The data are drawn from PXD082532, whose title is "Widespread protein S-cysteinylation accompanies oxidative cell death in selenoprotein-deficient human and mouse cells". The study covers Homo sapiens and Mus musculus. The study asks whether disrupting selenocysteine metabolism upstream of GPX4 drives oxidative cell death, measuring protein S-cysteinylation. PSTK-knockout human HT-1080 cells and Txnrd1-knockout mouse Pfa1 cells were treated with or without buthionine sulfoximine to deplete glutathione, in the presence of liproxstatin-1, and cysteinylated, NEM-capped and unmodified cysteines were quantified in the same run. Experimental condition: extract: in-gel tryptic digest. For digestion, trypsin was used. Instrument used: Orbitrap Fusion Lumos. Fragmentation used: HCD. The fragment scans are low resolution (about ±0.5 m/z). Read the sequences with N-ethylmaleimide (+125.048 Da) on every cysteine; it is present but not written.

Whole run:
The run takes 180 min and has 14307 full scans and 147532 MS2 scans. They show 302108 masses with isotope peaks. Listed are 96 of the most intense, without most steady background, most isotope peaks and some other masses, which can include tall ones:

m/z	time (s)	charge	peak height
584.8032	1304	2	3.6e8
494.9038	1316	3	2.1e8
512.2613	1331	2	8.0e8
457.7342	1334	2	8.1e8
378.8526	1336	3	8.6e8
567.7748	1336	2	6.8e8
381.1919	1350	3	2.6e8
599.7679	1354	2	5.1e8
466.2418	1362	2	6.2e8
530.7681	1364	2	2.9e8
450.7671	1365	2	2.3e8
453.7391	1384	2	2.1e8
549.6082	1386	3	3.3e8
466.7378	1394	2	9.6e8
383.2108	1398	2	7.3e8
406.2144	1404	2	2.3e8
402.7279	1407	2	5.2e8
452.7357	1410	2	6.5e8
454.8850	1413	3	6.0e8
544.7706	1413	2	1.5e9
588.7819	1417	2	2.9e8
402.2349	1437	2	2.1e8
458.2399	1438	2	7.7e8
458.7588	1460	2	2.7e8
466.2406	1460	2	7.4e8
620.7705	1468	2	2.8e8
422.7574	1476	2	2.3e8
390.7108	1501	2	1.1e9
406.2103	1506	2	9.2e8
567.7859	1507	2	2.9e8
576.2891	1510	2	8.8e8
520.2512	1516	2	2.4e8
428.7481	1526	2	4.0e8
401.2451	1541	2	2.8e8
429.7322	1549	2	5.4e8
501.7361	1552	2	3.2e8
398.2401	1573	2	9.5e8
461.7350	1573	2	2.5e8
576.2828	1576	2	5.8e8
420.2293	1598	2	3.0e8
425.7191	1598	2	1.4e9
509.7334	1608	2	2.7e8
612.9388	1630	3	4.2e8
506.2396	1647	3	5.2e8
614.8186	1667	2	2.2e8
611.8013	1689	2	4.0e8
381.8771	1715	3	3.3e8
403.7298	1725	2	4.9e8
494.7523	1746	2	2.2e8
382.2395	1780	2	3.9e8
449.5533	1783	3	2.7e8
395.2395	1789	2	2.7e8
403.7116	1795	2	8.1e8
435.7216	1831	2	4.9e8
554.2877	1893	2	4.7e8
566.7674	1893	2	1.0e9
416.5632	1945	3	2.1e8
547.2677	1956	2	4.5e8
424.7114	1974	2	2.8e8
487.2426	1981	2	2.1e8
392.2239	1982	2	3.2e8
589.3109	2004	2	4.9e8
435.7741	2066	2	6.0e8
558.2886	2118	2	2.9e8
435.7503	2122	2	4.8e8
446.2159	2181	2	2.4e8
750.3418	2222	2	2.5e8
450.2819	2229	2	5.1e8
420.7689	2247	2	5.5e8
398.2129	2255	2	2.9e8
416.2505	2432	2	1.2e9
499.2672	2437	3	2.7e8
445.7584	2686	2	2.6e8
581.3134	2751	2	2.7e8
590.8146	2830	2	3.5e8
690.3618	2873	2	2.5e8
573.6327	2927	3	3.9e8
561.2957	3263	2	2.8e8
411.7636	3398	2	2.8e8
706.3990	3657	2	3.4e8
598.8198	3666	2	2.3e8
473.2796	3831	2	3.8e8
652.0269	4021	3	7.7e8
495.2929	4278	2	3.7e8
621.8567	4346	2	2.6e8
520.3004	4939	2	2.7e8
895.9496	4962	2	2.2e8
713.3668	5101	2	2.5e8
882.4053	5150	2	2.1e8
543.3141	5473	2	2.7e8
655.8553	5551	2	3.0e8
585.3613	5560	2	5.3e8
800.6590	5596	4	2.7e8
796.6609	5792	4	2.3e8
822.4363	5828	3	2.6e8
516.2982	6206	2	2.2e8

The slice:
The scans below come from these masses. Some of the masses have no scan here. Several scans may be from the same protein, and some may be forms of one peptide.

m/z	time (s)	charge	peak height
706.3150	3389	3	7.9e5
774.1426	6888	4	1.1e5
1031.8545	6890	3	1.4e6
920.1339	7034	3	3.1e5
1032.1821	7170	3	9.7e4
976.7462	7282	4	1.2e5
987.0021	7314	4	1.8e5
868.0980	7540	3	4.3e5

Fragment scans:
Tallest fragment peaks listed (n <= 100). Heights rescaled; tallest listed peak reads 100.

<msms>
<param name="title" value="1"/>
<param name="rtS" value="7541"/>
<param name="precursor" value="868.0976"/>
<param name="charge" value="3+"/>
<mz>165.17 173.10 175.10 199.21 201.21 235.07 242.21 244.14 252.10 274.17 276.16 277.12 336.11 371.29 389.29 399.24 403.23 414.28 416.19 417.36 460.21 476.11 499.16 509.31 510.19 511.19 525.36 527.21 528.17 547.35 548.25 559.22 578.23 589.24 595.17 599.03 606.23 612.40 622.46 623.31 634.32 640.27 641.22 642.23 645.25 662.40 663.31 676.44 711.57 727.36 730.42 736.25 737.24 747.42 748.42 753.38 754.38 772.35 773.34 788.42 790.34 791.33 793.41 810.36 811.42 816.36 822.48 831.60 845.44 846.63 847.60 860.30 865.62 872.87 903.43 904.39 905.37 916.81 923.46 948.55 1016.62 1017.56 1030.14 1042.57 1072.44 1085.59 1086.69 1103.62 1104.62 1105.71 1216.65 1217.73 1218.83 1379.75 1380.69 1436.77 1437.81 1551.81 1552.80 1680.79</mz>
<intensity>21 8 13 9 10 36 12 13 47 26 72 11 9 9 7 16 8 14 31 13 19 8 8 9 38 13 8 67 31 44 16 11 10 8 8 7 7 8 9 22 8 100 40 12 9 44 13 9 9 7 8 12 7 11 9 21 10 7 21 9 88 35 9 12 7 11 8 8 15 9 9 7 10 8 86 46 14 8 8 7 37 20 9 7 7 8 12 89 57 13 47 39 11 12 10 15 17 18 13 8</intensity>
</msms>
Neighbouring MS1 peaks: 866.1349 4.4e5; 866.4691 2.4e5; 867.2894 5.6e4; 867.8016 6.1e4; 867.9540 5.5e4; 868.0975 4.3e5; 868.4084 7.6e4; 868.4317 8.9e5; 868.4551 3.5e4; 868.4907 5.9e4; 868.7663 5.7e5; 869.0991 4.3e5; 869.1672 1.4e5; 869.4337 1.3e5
Best hit: NDFQLIGIQDGYLSLLQDSGEVR + a sodium ion in place of a proton (+21.982 Da) (site open)
How sure: 0.90
From: Eukaryotic translation initiation factor 5A-1 (EIF5A, P63241, Homo sapiens)
Peak labels:
175.10,y(1)
235.07,b(2)-NH3
252.10,b(2)
274.17,y(2)
399.24,b(3)
403.23,y(3)
460.21,y(4)
499.16,a(4)
510.19,b(4)-NH3
511.19,b(4)-NH3 13C
527.21,b(4)
528.17,b(4) 13C
547.35,y(5)
548.25,y(5) 13C
612.40,b(11)(2+)
623.31,b(5)-NH3
640.27,b(5)
641.22,b(5) 13C
662.40,y(6)
663.31,y(6) 13C
753.38,b(6)
754.38,b(6) 13C
772.35,y(7)-H2O
773.34,y(7)-NH3
790.34,y(7)
791.33,y(7) 13C
793.41,b(7)-NH3
810.36,b(7)
811.42,b(7) 13C
831.60,y(15)-H2O(2+)
903.43,y(8)
904.39,y(8) 13C
923.46,b(8)
1016.62,y(9)
1017.56,y(9) 13C
1085.59,y(10)-H2O
1103.62,y(10)
1104.62,y(10) 13C
1216.65,y(11)
1217.73,y(11) 13C
1379.75,y(12)
1380.69,y(12) 13C
1436.77,y(13)
1551.81,y(14)
1552.80,y(14) 13C

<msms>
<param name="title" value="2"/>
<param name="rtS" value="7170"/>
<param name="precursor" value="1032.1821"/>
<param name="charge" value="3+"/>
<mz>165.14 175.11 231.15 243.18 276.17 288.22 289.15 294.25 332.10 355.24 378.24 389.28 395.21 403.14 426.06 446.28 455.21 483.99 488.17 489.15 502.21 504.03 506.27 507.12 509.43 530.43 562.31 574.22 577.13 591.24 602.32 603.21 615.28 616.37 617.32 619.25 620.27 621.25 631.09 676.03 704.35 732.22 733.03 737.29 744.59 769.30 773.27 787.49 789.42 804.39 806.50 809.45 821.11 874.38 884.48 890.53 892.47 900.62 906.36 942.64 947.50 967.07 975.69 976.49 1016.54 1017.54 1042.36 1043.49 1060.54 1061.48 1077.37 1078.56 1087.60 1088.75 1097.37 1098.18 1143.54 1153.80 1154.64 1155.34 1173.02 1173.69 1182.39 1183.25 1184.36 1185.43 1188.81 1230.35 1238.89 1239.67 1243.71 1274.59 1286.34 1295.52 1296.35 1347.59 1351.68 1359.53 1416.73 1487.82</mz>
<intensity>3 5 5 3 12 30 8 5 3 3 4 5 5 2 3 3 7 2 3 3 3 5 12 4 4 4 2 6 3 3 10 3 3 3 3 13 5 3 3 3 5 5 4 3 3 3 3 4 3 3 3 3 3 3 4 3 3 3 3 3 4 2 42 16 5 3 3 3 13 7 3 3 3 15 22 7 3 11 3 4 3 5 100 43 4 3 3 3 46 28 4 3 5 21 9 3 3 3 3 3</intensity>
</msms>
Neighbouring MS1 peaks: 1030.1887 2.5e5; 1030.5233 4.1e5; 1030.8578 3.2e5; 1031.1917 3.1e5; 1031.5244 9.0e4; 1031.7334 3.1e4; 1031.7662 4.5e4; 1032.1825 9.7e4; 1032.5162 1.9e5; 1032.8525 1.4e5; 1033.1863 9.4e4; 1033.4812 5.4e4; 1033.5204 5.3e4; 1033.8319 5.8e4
Best hit: N(deam)DFQLIGIQDGYLSLLQDSGEVREDLR
How sure: 0.95
From: Eukaryotic translation initiation factor 5A-1 (EIF5A, P63241, Homo sapiens)
Peak labels:
175.11,y(1)
231.15,b(2)
288.22,y(2)
378.24,b(3)
403.14,y(3)
488.17,b(4)-H2O
506.27,b(4)
507.12,b(4) 13C
619.25,b(5)
620.27,b(5) 13C
787.49,y(6)
789.42,b(7)
884.48,b(8)-H2O
975.69,y(17)(2+)
1060.54,y(9)
1097.37,y(19)(2+)
1153.80,y(20)(2+)
1182.39,y(21)(2+)
1238.89,y(22)(2+)
1295.52,y(23)(2+)
1347.59,b(12)-H2O
1416.73,y(12)

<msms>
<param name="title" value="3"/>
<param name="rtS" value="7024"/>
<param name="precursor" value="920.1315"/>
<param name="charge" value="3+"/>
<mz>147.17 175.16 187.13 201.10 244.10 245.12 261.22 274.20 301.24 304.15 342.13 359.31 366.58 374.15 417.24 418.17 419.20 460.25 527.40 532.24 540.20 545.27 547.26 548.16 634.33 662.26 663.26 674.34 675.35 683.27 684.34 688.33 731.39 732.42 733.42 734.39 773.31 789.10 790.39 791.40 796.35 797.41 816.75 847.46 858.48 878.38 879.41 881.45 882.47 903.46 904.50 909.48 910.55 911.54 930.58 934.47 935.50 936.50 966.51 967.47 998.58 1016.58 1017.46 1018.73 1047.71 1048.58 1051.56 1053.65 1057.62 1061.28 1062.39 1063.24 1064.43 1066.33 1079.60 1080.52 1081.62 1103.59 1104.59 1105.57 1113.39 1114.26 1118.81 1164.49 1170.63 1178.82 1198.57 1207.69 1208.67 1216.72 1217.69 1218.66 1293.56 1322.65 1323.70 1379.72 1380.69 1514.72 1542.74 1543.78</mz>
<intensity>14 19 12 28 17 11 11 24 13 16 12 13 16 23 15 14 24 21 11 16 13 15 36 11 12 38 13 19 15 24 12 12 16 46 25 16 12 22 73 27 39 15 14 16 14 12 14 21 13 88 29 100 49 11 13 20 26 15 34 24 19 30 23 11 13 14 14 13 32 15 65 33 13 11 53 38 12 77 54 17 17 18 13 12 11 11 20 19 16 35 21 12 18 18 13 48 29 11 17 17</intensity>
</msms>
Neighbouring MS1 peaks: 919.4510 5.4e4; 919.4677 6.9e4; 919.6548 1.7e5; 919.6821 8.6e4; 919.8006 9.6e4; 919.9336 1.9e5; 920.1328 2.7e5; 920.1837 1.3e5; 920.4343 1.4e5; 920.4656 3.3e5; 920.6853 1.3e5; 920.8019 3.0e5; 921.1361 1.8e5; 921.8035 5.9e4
Against scan 1, this peptide measures about 156.10 Da heavier. Recurring here: that scan's y(4), y(5), y(6), y(7), y(8), y(9), y(10) and y(11). Shifted by that mass: that scan's b(4) to 683.27 (b(5) here), b(5) to 796.35 (b(6) here), b(6) to 909.48 (b(7) here), b(7) to 966.51 (b(8) here), b(8) to 1079.60 (b(9) here).
Best hit: RNDFQLIGIQDGYLSLLQDSGEVR plus a sodium ion in place of a proton (+21.982 Da), site not determined
How sure: 0.90
From: Eukaryotic translation initiation factor 5A-1 (EIF5A, P63241, Homo sapiens)
Peak labels:
175.16,y(1)
274.20,y(2)
342.13,b(5)(2+)
460.25,y(4)
547.26,y(5)
548.16,y(5) 13C
662.26,y(6)
663.26,y(6) 13C
683.27,b(5)
684.34,b(5) 13C
773.31,y(7)-NH3
790.39,y(7)
791.40,y(7) 13C
796.35,b(6)
797.41,b(6) 13C
881.45,a(7)
903.46,y(8)
904.50,y(8) 13C
909.48,b(7)
910.55,b(7) 13C
966.51,b(8)
967.47,b(8) 13C
998.58,y(9)-H2O
1016.58,y(9)
1017.46,y(9) 13C
1051.56,a(9)
1079.60,b(9)
1080.52,b(9) 13C
1103.59,y(10)
1104.59,y(10) 13C
1178.82,b(21)(2+)
1207.69,b(10)
1208.67,b(10) 13C
1216.72,y(11)
1217.69,y(11) 13C
1322.65,b(11)
1323.70,b(11) 13C
1379.72,y(12) or b(12)
1542.74,b(13)
1543.78,b(13) 13C

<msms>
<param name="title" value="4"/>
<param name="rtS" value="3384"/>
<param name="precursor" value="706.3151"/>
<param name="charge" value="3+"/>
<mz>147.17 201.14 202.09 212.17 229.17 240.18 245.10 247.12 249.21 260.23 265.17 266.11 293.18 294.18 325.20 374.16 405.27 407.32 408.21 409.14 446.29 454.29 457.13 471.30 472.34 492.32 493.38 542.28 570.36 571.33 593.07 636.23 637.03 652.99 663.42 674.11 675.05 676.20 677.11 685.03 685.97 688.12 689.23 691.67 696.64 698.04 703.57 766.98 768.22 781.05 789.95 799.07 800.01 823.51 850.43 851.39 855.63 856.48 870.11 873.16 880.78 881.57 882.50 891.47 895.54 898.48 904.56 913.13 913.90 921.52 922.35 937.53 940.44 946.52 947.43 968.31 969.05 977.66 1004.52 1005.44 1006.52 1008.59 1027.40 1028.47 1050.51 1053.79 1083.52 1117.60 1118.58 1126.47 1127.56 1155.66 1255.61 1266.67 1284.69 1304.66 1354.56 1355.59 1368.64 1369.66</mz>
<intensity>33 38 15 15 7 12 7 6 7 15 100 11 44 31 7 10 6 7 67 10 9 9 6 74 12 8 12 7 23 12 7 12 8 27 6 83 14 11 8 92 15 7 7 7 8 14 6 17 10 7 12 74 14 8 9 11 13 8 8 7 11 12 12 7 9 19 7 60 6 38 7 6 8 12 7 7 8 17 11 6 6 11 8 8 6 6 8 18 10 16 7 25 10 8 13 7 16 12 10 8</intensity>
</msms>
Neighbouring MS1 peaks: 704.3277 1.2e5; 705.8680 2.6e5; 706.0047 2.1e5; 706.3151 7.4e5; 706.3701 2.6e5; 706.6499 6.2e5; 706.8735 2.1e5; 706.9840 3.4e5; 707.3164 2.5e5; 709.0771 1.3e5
Best hit: YEDICPSTHNM(ox)DVPNIK
How sure: 0.99
From: Eukaryotic translation initiation factor 5A-1 (EIF5A, P63241, Homo sapiens) (or a close relative)
Peak labels:
147.17,y(1)
260.23,y(2)
265.17,a(2)
293.18,b(2)
374.16,y(3)
408.21,b(3)
409.14,b(3) 13C
454.29,y(4)-NH3
471.30,y(4)
472.34,y(4) 13C
542.28,y(9)(2+)
570.36,y(5)
593.07,y(10)(2+)
636.23,y(11)(2+)
685.03,y(12)(2+)
789.95,y(13)-H2O(2+)
799.07,y(13)(2+)
855.63,y(14)(2+)
913.13,y(15)(2+)
946.52,y(8)
947.43,y(8) 13C
977.66,y(16)(2+)
1083.52,y(9)
1368.64,y(12)
1369.66,y(12) 13C

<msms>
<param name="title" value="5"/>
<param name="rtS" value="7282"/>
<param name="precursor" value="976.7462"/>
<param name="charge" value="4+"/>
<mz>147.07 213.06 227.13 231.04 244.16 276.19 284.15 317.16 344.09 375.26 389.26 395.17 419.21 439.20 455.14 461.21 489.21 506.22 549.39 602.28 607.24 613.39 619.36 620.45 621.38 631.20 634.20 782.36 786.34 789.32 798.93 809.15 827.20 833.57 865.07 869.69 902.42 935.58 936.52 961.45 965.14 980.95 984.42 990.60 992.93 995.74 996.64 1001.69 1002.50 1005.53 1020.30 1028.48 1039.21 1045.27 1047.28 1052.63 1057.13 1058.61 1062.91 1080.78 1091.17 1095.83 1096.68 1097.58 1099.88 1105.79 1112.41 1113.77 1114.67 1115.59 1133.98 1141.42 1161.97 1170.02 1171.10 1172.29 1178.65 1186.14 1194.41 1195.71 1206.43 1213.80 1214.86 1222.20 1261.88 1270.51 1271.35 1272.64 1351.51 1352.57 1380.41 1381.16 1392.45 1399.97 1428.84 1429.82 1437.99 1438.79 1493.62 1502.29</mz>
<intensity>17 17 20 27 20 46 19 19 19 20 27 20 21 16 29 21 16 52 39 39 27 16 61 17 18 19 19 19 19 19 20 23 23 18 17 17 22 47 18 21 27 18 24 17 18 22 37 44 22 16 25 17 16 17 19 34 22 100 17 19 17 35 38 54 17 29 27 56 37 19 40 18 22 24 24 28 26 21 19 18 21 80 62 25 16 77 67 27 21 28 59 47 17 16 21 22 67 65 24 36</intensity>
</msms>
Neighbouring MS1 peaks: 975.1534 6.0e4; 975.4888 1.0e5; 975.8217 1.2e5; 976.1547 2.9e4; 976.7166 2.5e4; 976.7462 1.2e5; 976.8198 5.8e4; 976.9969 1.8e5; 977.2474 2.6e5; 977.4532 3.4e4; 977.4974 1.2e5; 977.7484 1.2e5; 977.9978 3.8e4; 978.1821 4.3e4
Relative to scan 2, this peptide measures about 809.43 Da heavier. Recurring here: that scan's b(2), b(4), b(5) and b(7). Shifted by that mass, divided by the ion's charge: scan 2's y(2) to 1097.58 (y(10) here), y(17)(2+) to 1380.41 (y(25)(2+) here).
Best hit: N(deam)DFQLIGIQDGYLSLLQDSGEVREDLRLPEGDLGK
How sure: 0.95
From: Eukaryotic translation initiation factor 5A-1 (EIF5A, P63241, Homo sapiens)
Peak labels:
147.07,y(1)
213.06,b(2)-H2O
231.04,b(2)
317.16,y(3)
489.21,y(5)
506.22,b(4)
549.39,y(10)(2+)
602.28,b(5)-NH3 or b(11)(2+)
619.36,b(5)
620.45,b(5) 13C
789.32,b(7)
902.42,b(8)
935.58,y(17)(2+)
992.93,y(18)(2+)
1001.69,y(27)(3+)
1057.13,y(19)(2+)
1058.61,y(29)(3+)
1097.58,y(10)
1113.77,y(20)(2+)
1133.98,y(31)(3+)
1170.02,y(21)(2+)
1213.80,y(22)(2+)
1270.51,y(23)(2+)
1380.41,y(25)(2+)
1437.99,y(26)(2+)

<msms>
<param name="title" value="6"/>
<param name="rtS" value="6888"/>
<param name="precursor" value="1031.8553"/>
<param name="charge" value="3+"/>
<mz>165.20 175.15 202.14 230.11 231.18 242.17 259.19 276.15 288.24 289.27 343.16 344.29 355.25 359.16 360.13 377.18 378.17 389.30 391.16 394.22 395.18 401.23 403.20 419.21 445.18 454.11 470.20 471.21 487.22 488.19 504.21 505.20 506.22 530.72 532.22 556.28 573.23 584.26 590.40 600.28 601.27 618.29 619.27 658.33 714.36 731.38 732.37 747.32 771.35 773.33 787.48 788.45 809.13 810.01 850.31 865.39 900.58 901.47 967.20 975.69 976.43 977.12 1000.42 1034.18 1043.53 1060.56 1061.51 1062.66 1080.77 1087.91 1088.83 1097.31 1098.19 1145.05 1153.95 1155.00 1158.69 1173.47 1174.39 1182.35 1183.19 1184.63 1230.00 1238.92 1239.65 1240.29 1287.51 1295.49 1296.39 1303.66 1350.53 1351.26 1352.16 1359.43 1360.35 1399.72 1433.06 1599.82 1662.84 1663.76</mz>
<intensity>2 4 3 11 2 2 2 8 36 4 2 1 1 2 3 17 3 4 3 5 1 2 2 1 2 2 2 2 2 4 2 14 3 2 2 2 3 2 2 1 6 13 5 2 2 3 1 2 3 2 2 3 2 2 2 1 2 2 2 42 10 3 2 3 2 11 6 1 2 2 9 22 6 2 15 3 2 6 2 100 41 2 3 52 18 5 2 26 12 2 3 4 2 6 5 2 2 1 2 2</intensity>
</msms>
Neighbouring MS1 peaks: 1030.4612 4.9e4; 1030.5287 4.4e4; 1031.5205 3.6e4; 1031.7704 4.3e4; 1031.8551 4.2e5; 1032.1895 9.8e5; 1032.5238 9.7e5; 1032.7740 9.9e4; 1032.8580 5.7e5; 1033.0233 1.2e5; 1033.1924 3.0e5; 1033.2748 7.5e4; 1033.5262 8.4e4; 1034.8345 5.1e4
Against scan 2, this peptide measures about 0.98 Da lighter. Shared peaks include that scan's y(1), y(2), y(9), y(17)(2+), y(19)(2+), y(21)(2+), y(22)(2+) and y(23)(2+).
Best hit: NDFQLIGIQDGYLSLLQDSGEVREDLR
How sure: 0.99
From: Eukaryotic translation initiation factor 5A-1 (EIF5A, P63241, Homo sapiens)
Peak labels:
175.15,y(1)
230.11,b(2)
288.24,y(2)
360.13,b(3)-NH3
377.18,b(3)
378.17,b(3) 13C
394.22,y(6)(2+)
488.19,b(4)-NH3
505.20,b(4)
506.22,b(4) 13C
532.22,y(4)
590.40,a(5)
618.29,b(5)
619.27,b(5) 13C
714.36,b(6)-NH3
731.38,b(6)
732.37,b(6) 13C
771.35,b(7)-NH3
788.45,b(7)
809.13,y(14)(2+)
975.69,y(17)(2+)
1060.56,y(9)
1061.51,y(9) 13C
1097.31,y(19)(2+)
1153.95,y(20)(2+) or b(21)(2+)
1182.35,y(21)(2+)
1238.92,y(22)(2+)
1295.49,y(23)(2+)
1359.43,y(24)(2+)
1433.06,y(25)(2+)

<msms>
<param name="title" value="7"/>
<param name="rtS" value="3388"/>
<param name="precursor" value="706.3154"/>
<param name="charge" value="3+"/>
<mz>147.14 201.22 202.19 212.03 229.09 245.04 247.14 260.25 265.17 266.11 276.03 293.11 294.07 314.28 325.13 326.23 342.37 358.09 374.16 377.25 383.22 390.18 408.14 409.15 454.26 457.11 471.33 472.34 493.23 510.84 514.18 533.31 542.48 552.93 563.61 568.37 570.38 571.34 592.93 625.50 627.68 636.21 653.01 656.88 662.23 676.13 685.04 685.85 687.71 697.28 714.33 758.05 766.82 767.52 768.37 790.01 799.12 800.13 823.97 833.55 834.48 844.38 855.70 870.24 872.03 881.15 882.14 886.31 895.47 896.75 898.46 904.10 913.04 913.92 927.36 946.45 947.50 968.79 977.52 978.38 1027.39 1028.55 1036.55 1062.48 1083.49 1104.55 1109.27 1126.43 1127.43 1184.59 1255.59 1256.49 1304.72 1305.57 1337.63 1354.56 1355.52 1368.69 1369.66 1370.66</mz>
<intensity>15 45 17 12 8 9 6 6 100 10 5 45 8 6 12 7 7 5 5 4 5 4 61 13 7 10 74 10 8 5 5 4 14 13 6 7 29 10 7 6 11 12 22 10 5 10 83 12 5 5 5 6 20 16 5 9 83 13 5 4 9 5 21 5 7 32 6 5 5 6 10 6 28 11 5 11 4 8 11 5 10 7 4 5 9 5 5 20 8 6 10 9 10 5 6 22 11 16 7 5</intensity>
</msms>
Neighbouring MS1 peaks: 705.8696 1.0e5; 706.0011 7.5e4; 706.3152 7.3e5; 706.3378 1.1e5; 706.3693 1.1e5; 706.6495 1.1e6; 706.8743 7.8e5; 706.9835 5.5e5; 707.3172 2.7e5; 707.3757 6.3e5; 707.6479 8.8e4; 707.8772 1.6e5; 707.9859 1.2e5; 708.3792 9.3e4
Same precursor as scan 4 and at about the same time. Recurring here: scan 4's y(9)(2+), y(10)(2+), y(11)(2+), y(12), y(12)(2+), y(13)(2+), y(14)(2+) and y(15)(2+).
Best hit: YEDICPSTHNM(ox)DVPNIK
How sure: 0.99
From: Eukaryotic translation initiation factor 5A-1 (EIF5A, P63241, Homo sapiens) (or a close relative)
Peak labels:
147.14,y(1)
260.25,y(2)
265.17,a(2)
293.11,b(2)
374.16,y(3)
390.18,b(3)-H2O
408.14,b(3)
409.15,b(3) 13C
454.26,y(4)-NH3
457.11,y(12)(3+)
471.33,y(4)
472.34,y(4) 13C
493.23,a(4)
542.48,y(9)(2+)
570.38,y(5)
571.34,y(5) 13C
592.93,y(10)(2+)
636.21,y(11)(2+)
685.04,y(12)(2+)
790.01,y(13)-H2O(2+)
799.12,y(13)(2+)
823.97,b(13)(2+)
855.70,y(14)(2+)
913.04,y(15)(2+)
946.45,y(8)
947.50,y(8) 13C
1083.49,y(9)
1184.59,y(10)
1368.69,y(12)
1369.66,y(12) 13C

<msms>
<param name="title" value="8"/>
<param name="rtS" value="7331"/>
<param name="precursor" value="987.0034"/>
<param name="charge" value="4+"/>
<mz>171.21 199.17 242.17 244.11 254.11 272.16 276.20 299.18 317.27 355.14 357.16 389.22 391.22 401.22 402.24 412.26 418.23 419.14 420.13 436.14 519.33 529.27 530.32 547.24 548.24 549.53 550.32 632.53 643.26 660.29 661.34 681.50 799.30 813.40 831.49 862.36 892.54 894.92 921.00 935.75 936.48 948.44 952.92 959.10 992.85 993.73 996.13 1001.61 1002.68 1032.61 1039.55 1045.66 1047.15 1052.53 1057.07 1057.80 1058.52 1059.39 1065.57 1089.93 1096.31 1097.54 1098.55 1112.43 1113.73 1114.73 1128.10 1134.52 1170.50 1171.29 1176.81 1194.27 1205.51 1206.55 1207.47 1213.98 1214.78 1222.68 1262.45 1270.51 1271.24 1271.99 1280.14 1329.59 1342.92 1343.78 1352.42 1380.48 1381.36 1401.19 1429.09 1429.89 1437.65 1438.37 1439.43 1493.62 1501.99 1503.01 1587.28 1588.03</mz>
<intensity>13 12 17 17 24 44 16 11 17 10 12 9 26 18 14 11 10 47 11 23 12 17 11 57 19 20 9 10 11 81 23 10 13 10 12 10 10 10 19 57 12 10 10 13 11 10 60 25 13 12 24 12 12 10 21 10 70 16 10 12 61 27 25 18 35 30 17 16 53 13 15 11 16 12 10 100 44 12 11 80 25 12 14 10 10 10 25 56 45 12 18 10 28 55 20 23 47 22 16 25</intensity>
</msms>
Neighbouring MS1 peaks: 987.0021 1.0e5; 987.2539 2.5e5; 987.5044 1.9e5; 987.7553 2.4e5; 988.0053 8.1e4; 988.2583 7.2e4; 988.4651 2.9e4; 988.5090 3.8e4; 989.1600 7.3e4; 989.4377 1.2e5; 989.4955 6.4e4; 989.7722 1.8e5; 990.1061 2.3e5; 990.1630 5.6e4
Best hit: (ac)-NDFQLIGIQDGYLSLLQDSGEVREDLRLPEGDLGK
How sure: 0.40
From: Eukaryotic translation initiation factor 5A-1 (EIF5A, P63241, Homo sapiens), if the peptide is right
Peak labels:
244.11,a(2)
254.11,b(2)-H2O
272.16,b(2)
299.18,y(3)-H2O
317.27,y(3)
391.22,a(3)
419.14,b(3)
420.13,b(3) 13C
547.24,b(4)
548.24,b(4) 13C
549.53,y(10)(2+)
643.26,b(5)-NH3
660.29,b(5)
661.34,b(5) 13C
813.40,b(7)-NH3
935.75,y(17)(2+)
1057.07,y(19)(2+)
1058.52,y(29)(3+)
1096.31,y(30)(3+)
1113.73,y(20)(2+)
1170.50,y(21)(2+)
1213.98,y(22)(2+)
1270.51,y(23)(2+)
1380.48,y(25)(2+)
1437.65,y(26)(2+)
1501.99,y(27)(2+)
1587.28,y(29)(2+)

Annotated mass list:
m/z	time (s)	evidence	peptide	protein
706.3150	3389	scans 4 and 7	YEDICPSTHNM(ox)DVPNIK	EIF5A (or a close relative)
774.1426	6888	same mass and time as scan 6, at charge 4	NDFQLIGIQDGYLSLLQDSGEVREDLR	EIF5A
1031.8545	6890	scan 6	NDFQLIGIQDGYLSLLQDSGEVREDLR	EIF5A
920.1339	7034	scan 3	RNDFQLIGIQDGYLSLLQDSGEVR and a sodium ion in place of a proton (+21.982 Da), position not fixed by the fragments	EIF5A
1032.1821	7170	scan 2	N(deam)DFQLIGIQDGYLSLLQDSGEVREDLR	EIF5A
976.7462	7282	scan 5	N(deam)DFQLIGIQDGYLSLLQDSGEVREDLRLPEGDLGK	EIF5A
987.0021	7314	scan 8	(ac)-NDFQLIGIQDGYLSLLQDSGEVREDLRLPEGDLGK (only a guess)	EIF5A, if the peptide is right
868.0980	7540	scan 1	NDFQLIGIQDGYLSLLQDSGEVR, carrying a sodium ion in place of a proton (+21.982 Da) at an undetermined site	EIF5A

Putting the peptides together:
- Scans 1, 2, 3, 4, 5, 6 and 7: 5 peptides of Eukaryotic translation initiation factor 5A-1 (EIF5A, P63241, Homo sapiens). These scans cover residues 69-121 of its 154 residues. 1 of the peptides could also come from a close relative. Scan 8 may belong here too.